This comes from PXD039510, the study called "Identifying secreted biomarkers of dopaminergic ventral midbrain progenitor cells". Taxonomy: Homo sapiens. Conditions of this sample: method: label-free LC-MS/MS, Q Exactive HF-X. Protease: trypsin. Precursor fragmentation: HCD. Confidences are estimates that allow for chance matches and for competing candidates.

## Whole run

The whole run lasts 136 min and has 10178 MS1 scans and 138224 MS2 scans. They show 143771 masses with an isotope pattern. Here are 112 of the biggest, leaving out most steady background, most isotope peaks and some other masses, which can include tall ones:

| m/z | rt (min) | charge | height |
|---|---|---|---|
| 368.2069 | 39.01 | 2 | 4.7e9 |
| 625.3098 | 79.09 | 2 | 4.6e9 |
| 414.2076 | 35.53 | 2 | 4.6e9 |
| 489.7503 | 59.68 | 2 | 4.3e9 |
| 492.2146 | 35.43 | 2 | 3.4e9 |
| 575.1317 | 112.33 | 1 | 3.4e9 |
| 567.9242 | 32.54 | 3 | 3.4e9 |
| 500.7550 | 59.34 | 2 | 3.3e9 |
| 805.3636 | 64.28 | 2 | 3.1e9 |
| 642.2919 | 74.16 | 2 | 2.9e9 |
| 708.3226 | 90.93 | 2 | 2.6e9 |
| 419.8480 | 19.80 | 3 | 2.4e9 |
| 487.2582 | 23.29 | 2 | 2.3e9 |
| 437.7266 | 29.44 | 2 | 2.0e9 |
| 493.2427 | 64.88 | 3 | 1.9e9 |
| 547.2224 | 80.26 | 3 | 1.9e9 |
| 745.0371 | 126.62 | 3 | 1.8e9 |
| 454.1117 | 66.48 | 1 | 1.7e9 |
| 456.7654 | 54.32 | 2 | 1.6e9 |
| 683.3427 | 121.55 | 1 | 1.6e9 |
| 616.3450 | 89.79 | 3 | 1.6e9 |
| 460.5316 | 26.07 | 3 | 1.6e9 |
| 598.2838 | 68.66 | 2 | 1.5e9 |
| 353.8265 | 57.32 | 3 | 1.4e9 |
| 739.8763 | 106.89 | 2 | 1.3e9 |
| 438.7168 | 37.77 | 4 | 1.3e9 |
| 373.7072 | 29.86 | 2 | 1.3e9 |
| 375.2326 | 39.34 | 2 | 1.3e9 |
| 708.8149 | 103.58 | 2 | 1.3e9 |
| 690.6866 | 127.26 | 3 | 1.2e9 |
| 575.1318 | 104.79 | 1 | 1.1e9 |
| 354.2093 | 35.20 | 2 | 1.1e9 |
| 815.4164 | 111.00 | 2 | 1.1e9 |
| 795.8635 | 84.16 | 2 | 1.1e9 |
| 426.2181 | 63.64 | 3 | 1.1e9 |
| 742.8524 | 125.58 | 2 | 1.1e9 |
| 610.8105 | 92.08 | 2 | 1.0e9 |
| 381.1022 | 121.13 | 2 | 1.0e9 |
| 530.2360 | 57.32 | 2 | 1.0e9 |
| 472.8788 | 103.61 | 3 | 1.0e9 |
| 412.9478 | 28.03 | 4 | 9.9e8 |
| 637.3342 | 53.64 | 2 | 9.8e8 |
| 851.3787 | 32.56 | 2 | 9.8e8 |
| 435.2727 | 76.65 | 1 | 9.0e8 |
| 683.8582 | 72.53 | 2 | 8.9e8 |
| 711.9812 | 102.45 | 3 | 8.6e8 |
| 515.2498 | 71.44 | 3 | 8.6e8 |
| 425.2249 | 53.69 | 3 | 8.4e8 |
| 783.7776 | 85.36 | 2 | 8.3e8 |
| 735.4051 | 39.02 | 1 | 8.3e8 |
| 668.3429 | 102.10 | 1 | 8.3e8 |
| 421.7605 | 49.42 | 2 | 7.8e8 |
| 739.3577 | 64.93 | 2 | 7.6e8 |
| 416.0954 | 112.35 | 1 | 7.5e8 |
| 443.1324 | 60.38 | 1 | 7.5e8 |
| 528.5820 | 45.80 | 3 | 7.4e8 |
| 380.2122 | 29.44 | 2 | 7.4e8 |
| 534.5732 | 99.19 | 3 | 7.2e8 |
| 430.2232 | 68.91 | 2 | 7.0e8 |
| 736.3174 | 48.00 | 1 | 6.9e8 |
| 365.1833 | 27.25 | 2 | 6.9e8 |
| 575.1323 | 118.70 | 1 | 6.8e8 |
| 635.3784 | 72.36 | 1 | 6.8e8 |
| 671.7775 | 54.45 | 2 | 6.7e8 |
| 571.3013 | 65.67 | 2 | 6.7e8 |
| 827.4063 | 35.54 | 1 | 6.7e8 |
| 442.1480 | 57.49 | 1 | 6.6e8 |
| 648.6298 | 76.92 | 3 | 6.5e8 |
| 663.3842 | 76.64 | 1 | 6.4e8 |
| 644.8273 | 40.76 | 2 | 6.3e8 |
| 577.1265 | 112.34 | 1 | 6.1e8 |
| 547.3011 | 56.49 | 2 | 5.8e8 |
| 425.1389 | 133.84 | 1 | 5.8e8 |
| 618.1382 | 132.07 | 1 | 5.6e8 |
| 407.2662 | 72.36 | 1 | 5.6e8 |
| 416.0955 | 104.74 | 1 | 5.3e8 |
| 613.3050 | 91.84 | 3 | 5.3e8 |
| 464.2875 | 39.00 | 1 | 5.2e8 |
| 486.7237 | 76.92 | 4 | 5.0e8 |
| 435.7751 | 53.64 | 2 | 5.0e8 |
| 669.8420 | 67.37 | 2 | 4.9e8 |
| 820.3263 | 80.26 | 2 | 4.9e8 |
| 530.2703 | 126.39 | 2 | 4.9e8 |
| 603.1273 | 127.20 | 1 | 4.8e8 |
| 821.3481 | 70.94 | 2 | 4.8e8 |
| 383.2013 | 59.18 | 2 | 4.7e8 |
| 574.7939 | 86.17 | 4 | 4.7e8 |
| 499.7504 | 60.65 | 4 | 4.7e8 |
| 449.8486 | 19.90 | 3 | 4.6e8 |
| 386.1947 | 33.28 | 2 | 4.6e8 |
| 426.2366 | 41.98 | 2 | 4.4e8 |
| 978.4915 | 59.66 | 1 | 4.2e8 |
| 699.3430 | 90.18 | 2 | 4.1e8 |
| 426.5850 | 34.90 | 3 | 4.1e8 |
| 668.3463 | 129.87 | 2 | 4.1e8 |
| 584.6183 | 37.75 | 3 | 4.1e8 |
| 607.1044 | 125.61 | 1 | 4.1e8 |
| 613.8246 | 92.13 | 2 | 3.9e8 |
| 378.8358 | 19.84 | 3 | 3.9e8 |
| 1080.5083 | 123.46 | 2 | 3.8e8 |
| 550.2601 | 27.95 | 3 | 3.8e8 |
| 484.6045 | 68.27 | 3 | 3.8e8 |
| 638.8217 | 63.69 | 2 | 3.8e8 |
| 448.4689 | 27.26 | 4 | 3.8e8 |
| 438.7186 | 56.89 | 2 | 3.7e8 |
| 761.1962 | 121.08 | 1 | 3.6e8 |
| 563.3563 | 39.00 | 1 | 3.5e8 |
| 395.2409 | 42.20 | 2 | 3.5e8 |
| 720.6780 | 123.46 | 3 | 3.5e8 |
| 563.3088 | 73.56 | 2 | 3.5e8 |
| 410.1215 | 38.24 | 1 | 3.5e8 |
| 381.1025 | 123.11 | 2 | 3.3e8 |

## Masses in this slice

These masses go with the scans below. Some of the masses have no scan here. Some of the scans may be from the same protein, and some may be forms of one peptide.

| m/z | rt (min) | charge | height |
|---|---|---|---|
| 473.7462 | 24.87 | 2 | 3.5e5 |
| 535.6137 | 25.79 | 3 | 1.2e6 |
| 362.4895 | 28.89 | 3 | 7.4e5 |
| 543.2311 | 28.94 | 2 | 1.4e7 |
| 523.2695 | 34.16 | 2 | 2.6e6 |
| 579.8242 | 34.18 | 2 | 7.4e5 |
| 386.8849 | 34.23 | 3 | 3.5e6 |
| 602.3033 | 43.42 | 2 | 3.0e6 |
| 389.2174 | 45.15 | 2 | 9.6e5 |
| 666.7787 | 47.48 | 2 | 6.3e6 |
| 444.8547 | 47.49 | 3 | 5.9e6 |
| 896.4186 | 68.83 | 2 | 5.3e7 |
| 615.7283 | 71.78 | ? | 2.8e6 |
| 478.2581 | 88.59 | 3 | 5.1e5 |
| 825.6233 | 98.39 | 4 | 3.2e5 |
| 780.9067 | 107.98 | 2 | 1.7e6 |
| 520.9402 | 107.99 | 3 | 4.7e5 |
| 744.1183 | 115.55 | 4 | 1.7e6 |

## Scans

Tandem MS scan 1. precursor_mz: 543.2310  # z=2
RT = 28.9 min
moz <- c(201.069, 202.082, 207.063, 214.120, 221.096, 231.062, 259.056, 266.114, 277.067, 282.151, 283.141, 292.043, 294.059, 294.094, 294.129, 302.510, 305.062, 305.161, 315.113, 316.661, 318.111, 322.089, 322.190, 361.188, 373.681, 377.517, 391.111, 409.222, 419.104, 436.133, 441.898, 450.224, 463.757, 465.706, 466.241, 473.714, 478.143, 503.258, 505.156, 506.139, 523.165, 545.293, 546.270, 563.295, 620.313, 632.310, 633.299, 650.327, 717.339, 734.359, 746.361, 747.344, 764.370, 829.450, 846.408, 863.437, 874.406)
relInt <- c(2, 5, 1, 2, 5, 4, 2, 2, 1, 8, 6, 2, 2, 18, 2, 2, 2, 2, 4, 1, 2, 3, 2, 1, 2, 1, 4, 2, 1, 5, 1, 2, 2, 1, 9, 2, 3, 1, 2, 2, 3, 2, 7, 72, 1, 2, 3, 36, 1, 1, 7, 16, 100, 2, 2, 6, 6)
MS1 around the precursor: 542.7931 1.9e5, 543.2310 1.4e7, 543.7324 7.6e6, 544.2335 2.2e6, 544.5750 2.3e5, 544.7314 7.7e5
Explained peaks: 322.19 y2 +FR, 409.22 y3 +S, 466.24 y4 +G, 563.30 y5 +P, 282.15 y5^2+, 650.33 y6 +S, 764.37 y7 +N, 863.44 y8 +V, 322.09 b2 +C(+119.00)V, 436.13 b3 +N, 523.17 b4 +S, 305.16 y2-NH3, 546.27 y5-NH3, 632.31 y6-H2O, 633.30 y6-NH3, 316.66 y6-H2O^2+, 746.36 y7-H2O, 747.34 y7-NH3, 373.68 y7-H2O^2+, 846.41 y8-NH3, 419.10 b3-NH3, 505.16 b4-H2O, 506.14 b4-NH3, 294.09 a2, 202.08 NS internal, 214.12 VN internal
Candidate peptides:
1. C(+119.00)VNSPGSFR (confidence 90%)
Protein: Fibulin-1 (FBLN1, P23142)

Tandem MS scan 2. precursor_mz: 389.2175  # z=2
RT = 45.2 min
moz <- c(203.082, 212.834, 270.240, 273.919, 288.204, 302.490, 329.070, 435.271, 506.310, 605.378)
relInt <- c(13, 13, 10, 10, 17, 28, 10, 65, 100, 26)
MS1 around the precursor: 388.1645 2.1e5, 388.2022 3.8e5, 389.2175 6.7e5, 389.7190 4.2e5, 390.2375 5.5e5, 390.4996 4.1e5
Explained peaks: 288.20 y2 +IR, 435.27 y3 +F, 506.31 y4 +A, 605.38 y5 +V
Candidate peptides:
1. GDVAFIR (confidence 99%)
Protein: Lactotransferrin (LTF, P02788)

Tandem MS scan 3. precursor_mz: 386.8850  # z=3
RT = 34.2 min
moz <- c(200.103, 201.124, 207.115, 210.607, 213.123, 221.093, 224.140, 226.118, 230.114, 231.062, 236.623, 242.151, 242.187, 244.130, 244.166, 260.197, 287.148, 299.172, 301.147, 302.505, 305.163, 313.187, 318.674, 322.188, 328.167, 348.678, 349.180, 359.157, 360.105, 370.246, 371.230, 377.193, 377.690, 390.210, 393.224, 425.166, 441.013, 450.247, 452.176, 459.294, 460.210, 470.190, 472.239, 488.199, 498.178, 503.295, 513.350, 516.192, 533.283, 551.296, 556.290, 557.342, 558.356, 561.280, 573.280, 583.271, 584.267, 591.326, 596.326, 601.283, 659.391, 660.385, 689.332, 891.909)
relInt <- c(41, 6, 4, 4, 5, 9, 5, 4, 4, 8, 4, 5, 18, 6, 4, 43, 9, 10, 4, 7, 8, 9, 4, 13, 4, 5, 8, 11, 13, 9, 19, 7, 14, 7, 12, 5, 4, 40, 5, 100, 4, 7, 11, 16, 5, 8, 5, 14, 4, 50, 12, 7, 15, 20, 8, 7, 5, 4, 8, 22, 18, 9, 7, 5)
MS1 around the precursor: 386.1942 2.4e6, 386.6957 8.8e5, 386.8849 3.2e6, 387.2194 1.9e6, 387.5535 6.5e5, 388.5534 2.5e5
Explained peaks: 260.20 y2 +LK, 459.29 y4 +AQ, 558.36 y5 +V, 242.19 b2 +LK, 472.24 b4 +DD, 236.62 b4^2+, 601.28 b5 +E, 301.15 b5^2+, 370.25 y3-H2O, 371.23 y3-NH3, 583.27 b5-H2O, 584.27 b5-NH3, 377.19 b7-H2O^2+, 377.69 b7-NH3^2+, 299.17 VAQ internal, 313.19 AQL internal, 359.16 KDD internal, 360.11 DDE internal, 488.20 KDDE internal
Candidate peptides:
1. LKDDEVAQLK (confidence 99%)
Protein: L-lactate dehydrogenase B chain (LDHB, P07195)

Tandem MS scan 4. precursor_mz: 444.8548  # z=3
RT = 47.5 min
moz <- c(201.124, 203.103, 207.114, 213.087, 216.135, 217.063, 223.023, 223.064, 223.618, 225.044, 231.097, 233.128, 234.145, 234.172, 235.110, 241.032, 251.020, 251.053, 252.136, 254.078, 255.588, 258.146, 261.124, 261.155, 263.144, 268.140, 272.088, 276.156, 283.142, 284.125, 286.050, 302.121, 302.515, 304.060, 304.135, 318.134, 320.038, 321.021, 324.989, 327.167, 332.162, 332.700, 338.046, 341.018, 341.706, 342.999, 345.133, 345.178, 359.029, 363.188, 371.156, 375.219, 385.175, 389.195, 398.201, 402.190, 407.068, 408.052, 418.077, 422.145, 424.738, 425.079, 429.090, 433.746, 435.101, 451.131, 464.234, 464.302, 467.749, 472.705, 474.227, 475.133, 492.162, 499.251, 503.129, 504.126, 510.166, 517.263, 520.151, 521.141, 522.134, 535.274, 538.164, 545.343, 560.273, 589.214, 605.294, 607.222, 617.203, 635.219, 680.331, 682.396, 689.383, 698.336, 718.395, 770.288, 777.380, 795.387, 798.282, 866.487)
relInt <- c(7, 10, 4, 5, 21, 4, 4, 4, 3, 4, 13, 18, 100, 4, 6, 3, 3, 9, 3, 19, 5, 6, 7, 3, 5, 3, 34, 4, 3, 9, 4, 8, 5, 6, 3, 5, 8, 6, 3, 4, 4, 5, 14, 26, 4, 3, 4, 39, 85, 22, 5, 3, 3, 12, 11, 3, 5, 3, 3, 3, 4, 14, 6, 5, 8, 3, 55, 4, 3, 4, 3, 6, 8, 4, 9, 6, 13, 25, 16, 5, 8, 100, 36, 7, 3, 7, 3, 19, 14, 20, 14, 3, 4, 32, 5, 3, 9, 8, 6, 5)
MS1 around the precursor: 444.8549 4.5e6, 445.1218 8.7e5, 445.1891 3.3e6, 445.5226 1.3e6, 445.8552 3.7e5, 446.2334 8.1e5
Explained peaks: 234.15 y2 +SK, 363.19 y3 +E, 464.23 y4 +T, 535.27 y5 +A, 268.14 y5^2+, 698.34 y6 +Y, 795.39 y7 +P, 398.20 y7^2+, 338.05 b2 +DC(+119.00), 425.08 b3 +S, 538.16 b4 +L, 635.22 b5 +P, 798.28 b6 +Y, 216.14 y2-H2O, 345.18 y3-H2O, 223.62 y4-H2O^2+, 517.26 y5-H2O, 680.33 y6-H2O, 777.38 y7-H2O, 389.20 y7-H2O^2+, 320.04 b2-H2O, 407.07 b3-H2O, 520.15 b4-H2O, 617.20 b5-H2O, 510.17 a4, 607.22 a5, 770.29 a6, 201.12 SL internal, 203.10 TE-CO internal, 213.09 TE-H2O internal, 231.10 TE internal, 233.13 PY-CO internal, 261.12 PY internal, 332.16 PYA internal
Candidate peptides:
1. DC(+119.00)SLPYATESK (confidence 90%)
Protein: Fibulin-1 (FBLN1, P23142)

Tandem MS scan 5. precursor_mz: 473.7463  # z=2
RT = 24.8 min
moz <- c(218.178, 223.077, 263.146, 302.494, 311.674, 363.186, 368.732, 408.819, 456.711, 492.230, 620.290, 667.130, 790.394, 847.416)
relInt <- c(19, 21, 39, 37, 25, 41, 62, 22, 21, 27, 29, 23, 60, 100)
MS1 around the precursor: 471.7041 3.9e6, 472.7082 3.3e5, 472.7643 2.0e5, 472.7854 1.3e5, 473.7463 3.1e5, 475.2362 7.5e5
Explained peaks: 363.19 y3 +TDK, 492.23 y4 +E, 620.29 y5 +Q, 790.39 y7 +GL, 847.42 y8 +G
Candidate peptides:
1. VGGLQETDK (confidence 99%)
Protein: Fibulin-1 (FBLN1, P23142)

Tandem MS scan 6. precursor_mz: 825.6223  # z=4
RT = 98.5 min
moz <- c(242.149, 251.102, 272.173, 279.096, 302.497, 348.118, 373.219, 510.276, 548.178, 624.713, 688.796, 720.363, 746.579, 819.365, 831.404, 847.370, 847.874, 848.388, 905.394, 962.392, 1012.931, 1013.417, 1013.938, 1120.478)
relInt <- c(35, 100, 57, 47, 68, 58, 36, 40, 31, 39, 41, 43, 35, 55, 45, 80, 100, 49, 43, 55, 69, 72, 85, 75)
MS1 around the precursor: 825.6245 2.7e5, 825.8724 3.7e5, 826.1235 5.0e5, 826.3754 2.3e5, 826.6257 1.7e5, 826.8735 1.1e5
Explained peaks: 272.17 y2 +PR, 373.22 y3 +T, 510.28 y4 +H, 688.80 y11^2+, 847.37 y14^2+ +GPY, 962.39 y16^2+ +DD, 1012.93 y17^2+ +T, 279.10 b2 +DY, 720.36 b6, 348.12 b3-H2O, 831.40 b7-NH3, 251.10 a2, 242.15 LQ internal, 847.87 y14^2+ M+1
Candidate peptides:
1. DYSLQIQNVDVTDDGPYTC(+119.00)SVQTQHTPR (confidence 35%)
Protein: Neuronal growth regulator 1 (NEGR1, Q7Z3B1), if the peptide is right

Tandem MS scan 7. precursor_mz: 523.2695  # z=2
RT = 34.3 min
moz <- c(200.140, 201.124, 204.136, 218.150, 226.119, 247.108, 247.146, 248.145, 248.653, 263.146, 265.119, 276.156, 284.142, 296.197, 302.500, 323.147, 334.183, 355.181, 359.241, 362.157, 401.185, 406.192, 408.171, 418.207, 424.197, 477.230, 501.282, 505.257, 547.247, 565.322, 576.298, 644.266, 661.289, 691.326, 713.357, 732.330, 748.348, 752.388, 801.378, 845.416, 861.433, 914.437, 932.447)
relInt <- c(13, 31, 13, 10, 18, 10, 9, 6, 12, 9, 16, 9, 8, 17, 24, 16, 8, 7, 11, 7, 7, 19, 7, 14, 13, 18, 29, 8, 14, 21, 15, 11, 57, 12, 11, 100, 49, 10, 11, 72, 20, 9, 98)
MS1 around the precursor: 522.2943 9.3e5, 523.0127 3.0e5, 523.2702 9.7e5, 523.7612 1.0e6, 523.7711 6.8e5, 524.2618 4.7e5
Explained peaks: 418.21 y3 +QDR, 547.25 y4 +E, 661.29 y5 +N, 732.33 y6 +A, 845.42 y7 +L, 932.45 y8 +S, 201.12 b2 +IS, 401.19 y3-NH3, 644.27 y5-NH3, 914.44 y8-H2O, 296.20 b3-H2O
Candidate peptides:
1. ISLANEQDR (confidence 99%)
Protein: Fibulin-1 (FBLN1, P23142)

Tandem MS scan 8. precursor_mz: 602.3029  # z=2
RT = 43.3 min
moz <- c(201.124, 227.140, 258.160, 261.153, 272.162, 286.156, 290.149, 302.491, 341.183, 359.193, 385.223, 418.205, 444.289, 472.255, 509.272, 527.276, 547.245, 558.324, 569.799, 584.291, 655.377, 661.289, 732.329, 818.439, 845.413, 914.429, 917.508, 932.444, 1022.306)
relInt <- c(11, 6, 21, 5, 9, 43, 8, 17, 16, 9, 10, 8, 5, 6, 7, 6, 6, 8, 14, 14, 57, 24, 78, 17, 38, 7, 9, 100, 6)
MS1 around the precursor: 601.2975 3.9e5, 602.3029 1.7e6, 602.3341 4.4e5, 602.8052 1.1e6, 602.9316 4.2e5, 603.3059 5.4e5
Compared with scan 7, the neutral mass is about 158.07 Da heavier. Recurring here: that scan's y3, y4, y5, y6, y7 and y8. Moved by the same mass: scan 7's b2 to 359.19 (b4 here).
Explained peaks: 290.15 y2 +DR, 418.21 y3 +Q, 547.25 y4 +E, 661.29 y5 +N, 732.33 y6 +A, 845.41 y7 +L, 932.44 y8 +S, 272.16 b3 +TGI, 359.19 b4 +S, 914.43 y8-H2O, 341.18 b4-H2O, 201.12 IS internal
Candidate peptides:
1. TGISLANEQDR (confidence 99%)
Protein: Fibulin-1 (FBLN1, P23142)

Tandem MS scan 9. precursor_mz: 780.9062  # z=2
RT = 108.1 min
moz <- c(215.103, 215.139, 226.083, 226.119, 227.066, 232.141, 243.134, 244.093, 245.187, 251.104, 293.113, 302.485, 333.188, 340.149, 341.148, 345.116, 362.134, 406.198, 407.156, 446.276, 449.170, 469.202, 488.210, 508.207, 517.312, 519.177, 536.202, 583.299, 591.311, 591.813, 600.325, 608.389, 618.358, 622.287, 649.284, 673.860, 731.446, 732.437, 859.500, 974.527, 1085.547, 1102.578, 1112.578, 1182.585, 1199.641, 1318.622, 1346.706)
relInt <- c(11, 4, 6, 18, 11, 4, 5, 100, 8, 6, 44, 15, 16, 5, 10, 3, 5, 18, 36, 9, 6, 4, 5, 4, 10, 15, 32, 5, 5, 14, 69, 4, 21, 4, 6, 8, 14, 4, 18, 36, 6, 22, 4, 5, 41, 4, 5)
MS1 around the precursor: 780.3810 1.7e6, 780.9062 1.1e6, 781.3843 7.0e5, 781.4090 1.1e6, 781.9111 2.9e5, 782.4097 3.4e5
Explained peaks: 232.14 y2 +GR, 333.19 y3 +T, 446.28 y4 +L, 517.31 y5 +A, 618.36 y6 +T, 731.45 y7 +L, 859.50 y8 +Q, 974.53 y9 +D, 1102.58 y10 +Q, 1199.64 y11 +P, 600.33 y11^2+, 1346.71 y12 +F, 673.86 y12^2+, 215.10 b2 +VD, 1085.55 y10-NH3, 591.31 y11-H2O^2+, 591.81 y11-NH3^2+, 215.14 LT internal, 226.12 PQ internal, 244.09 QD internal, 341.15 PQD internal, 469.20 PQDQ internal
Candidate peptides:
1. VDFPQDQLTALTGR (confidence 99%)
Protein: Malate dehydrogenase, mitochondrial (MDH2, P40926)

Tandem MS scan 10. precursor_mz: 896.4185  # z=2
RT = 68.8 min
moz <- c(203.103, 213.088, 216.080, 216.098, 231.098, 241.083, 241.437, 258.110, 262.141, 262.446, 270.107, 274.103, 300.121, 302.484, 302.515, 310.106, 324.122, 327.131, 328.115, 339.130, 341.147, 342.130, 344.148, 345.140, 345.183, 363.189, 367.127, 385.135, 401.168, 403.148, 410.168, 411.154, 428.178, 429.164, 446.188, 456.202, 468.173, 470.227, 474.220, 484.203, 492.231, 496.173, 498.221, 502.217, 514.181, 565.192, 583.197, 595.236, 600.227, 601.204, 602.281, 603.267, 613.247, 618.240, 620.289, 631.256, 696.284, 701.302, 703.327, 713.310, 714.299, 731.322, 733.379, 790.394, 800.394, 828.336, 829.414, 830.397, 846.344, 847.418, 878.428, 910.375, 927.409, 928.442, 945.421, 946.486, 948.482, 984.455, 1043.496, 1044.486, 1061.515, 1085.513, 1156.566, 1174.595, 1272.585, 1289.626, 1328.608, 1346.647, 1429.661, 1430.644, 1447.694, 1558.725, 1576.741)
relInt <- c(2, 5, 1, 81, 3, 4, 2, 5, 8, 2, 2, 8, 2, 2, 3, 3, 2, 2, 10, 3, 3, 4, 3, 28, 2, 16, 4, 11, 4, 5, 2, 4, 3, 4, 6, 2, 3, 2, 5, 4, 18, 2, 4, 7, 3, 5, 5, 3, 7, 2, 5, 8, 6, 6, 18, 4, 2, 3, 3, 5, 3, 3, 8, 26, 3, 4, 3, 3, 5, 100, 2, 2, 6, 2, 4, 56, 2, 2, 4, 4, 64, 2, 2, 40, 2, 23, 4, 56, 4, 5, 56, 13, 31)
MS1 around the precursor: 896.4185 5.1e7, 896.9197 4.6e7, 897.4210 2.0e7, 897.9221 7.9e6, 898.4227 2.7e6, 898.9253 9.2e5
Against scan 5, the neutral mass is about 845.34 Da heavier. Shared peaks include scan 5's y3, y4, y5, y7 and y8.
Explained peaks: 262.14 y2 +DK, 363.19 y3 +T, 492.23 y4 +E, 620.29 y5 +Q, 733.38 y6 +L, 790.39 y7 +G, 847.42 y8 +G, 946.49 y9 +V, 1061.52 y10 +D, 1174.60 y11 +L, 1289.63 y12 +D, 1346.65 y13 +G, 1447.69 y14 +T, 1576.74 y15 +E, 216.10 b2 +SQ, 345.14 b3 +E, 446.19 b4 +T, 618.24 b6 +GD, 731.32 b7 +L, 846.34 b8 +D, 945.42 b9 +V, 1429.66 b14, 474.22 y4-H2O, 602.28 y5-H2O, 603.27 y5-NH3, 829.41 y8-H2O, 830.40 y8-NH3, 1043.50 y10-H2O, 1044.49 y10-NH3, 1558.73 y15-H2O, 327.13 b3-H2O, 328.12 b3-NH3, 428.18 b4-H2O, 429.16 b4-NH3, 600.23 b6-H2O, 713.31 b7-H2O, 714.30 b7-NH3, 828.34 b8-H2O, 927.41 b9-H2O, 703.33 a7, 203.10 ET-CO internal, 213.09 ET-H2O internal, 231.10 ET internal, 258.11 QE internal, 274.10 TGD internal, 344.15 DLD internal, 401.17 GDLD internal, 403.15 ETGD internal
Candidate peptides:
1. SQETGDLDVGGLQETDK (confidence 99%)
Protein: Fibulin-1 (FBLN1, P23142)

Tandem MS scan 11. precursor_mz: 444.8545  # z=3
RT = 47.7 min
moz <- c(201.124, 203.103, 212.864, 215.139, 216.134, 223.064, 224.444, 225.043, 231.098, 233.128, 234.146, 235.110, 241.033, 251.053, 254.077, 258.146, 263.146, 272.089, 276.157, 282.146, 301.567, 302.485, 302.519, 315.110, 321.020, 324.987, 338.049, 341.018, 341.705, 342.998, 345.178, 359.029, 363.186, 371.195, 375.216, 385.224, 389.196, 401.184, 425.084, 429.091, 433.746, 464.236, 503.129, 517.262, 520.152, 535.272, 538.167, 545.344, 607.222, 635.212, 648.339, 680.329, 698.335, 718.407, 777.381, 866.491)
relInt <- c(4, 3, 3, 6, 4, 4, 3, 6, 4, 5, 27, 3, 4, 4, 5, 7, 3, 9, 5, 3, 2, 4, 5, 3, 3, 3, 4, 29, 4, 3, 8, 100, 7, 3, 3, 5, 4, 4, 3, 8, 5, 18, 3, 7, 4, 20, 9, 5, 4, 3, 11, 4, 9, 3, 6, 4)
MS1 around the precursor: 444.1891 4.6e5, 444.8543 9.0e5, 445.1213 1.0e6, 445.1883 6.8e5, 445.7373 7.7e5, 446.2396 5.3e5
The same precursor as scan 4 and at about the same time. Recurring here: scan 4's b3, b4, b5, y2, y3, y4, y5 and y6.
Explained peaks: 234.15 y2 +SK, 363.19 y3 +E, 464.24 y4 +T, 535.27 y5 +A, 698.34 y6 +Y, 338.05 b2 +DC(+119.00), 425.08 b3 +S, 538.17 b4 +L, 635.21 b5 +P, 216.13 y2-H2O, 345.18 y3-H2O, 517.26 y5-H2O, 680.33 y6-H2O, 777.38 y7-H2O, 389.20 y7-H2O^2+, 520.15 b4-H2O, 607.22 a5
Candidate peptides:
1. DC(+119.00)SLPYATESK (confidence 90%)
Protein: Fibulin-1 (FBLN1, P23142)

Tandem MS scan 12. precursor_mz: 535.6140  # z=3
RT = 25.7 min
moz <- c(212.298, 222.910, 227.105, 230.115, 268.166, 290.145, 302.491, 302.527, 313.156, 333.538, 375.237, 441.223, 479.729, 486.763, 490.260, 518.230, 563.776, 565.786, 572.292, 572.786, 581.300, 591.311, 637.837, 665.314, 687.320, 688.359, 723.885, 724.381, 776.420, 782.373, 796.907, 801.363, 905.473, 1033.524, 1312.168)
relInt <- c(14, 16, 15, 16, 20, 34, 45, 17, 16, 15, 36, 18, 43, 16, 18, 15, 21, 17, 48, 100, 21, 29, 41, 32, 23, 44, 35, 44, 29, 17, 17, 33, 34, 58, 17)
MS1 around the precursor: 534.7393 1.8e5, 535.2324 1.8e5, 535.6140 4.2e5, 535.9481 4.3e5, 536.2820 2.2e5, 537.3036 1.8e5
Explained peaks: 375.24 y3 +TVR, 490.26 y4 +D, 591.31 y5 +T, 776.42 y6 +K(+57.02), 905.47 y7 +E, 1033.52 y8 +Q, 581.30 y9^2+ +Q, 637.84 y10^2+ +L, 688.36 y11^2+ +T, 723.89 y12^2+ +A, 230.12 b3 +SAA, 572.29 y9-H2O^2+, 572.79 y9-NH3^2+, 313.16 b4-H2O, 724.38 y12^2+ M+1
Candidate peptides:
1. SAATLQQEK(+57.02)TDTVR (confidence 75%)
Protein: Fibulin-1 (FBLN1, P23142), if the peptide is right

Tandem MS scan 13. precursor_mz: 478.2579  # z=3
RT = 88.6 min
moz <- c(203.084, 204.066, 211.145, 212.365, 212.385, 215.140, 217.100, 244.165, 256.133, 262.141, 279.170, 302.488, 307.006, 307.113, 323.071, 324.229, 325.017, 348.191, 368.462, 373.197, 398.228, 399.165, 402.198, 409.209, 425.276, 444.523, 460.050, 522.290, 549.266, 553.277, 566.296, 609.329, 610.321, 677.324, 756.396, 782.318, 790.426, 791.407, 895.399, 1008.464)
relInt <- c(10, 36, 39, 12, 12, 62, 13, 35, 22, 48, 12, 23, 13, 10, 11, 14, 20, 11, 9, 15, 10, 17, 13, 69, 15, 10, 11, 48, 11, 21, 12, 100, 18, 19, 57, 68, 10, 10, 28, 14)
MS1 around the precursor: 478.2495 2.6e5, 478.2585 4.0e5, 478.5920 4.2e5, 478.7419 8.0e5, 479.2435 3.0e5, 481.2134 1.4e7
Explained peaks: 244.17 y2 +PK, 782.32 y6, 895.40 y7 +I, 553.28 y9^2+ +PL, 215.14 b2 +TI, 425.28 b4 +IP, 324.23 IIP internal
Candidate peptides:
1. TIIPLISQC(+119.00)TPK (confidence 85%)
Protein: Malate dehydrogenase, mitochondrial (MDH2, P40926)

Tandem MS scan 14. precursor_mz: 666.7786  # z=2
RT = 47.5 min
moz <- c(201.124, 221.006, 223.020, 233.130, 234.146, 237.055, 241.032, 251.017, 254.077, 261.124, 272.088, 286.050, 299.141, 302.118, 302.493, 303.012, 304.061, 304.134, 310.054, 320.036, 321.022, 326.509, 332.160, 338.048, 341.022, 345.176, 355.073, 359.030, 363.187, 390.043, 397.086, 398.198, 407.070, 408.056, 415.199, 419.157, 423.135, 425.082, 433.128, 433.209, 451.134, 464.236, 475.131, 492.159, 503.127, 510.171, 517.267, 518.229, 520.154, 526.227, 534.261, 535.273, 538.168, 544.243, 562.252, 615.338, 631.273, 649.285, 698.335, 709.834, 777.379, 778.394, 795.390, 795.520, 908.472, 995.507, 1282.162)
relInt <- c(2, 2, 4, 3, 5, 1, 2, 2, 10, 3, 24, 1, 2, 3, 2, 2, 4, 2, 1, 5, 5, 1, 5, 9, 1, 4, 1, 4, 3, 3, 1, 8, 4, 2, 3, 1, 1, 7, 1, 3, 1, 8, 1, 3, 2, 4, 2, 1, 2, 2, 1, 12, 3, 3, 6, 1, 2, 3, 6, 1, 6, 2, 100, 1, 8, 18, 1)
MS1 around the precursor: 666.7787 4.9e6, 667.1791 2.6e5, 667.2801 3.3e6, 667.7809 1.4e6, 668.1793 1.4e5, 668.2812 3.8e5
Same neutral mass as scan 4, at another charge and at about the same time. Shared peaks include that scan's b4, y2, y3, y4, y5, y6, y7 and y7^2+.
Explained peaks: 234.15 y2 +SK, 363.19 y3 +E, 464.24 y4 +T, 535.27 y5 +A, 698.34 y6 +Y, 795.39 y7 +P, 398.20 y7^2+, 908.47 y8 +L, 995.51 y9 +S, 338.05 b2 +DC(+119.00), 425.08 b3 +S, 538.17 b4 +L, 345.18 y3-H2O, 517.27 y5-H2O, 777.38 y7-H2O, 320.04 b2-H2O, 407.07 b3-H2O, 520.15 b4-H2O, 310.05 a2, 397.09 a3, 510.17 a4, 201.12 SL internal, 233.13 PY-CO internal, 261.12 PY internal, 332.16 PYA internal, 423.14 C(+119.00)SL internal, 433.21 PYAT internal, 562.25 PYATE internal, 649.29 PYATES internal
Candidate peptides:
1. DC(+119.00)SLPYATESK (confidence 90%)
Protein: Fibulin-1 (FBLN1, P23142)

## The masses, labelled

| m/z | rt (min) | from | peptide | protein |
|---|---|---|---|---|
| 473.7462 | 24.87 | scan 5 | VGGLQETDK | FBLN1 |
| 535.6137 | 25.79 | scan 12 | SAATLQQEK(+57.02)TDTVR (uncertain) | FBLN1, if the peptide is right |
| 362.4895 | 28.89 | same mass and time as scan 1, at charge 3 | C(+119.00)VNSPGSFR | FBLN1 |
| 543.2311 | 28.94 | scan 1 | C(+119.00)VNSPGSFR | FBLN1 |
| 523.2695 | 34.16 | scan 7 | ISLANEQDR | FBLN1 |
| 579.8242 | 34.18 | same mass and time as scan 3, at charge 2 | LKDDEVAQLK | LDHB |
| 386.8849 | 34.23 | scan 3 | LKDDEVAQLK | LDHB |
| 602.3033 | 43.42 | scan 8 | TGISLANEQDR | FBLN1 |
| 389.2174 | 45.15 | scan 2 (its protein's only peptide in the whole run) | GDVAFIR | LTF (rests on one peptide) |
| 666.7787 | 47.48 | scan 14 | DC(+119.00)SLPYATESK | FBLN1 |
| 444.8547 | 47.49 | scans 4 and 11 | DC(+119.00)SLPYATESK | FBLN1 |
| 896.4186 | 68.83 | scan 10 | SQETGDLDVGGLQETDK | FBLN1 |
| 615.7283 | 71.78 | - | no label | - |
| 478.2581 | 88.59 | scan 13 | TIIPLISQC(+119.00)TPK | MDH2 |
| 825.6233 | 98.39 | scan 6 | DYSLQIQNVDVTDDGPYTC(+119.00)SVQTQHTPR (only a guess) | NEGR1, if the peptide is right |
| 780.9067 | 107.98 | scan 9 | VDFPQDQLTALTGR | MDH2 |
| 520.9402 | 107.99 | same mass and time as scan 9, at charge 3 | VDFPQDQLTALTGR | MDH2 |
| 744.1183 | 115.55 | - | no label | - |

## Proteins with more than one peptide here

- Scans 1, 4, 5, 7, 8, 10, 11 and 14: 6 peptides of Fibulin-1 (FBLN1, P23142). These scans cover residues 49-59, 80-90, 147-163 and 373-381 of its 703 residues. Scan 12 may belong here too.
- Scans 9 and 13: 2 peptides of Malate dehydrogenase, mitochondrial (MDH2, P40926). These scans cover residues 204-229 of its 338 residues.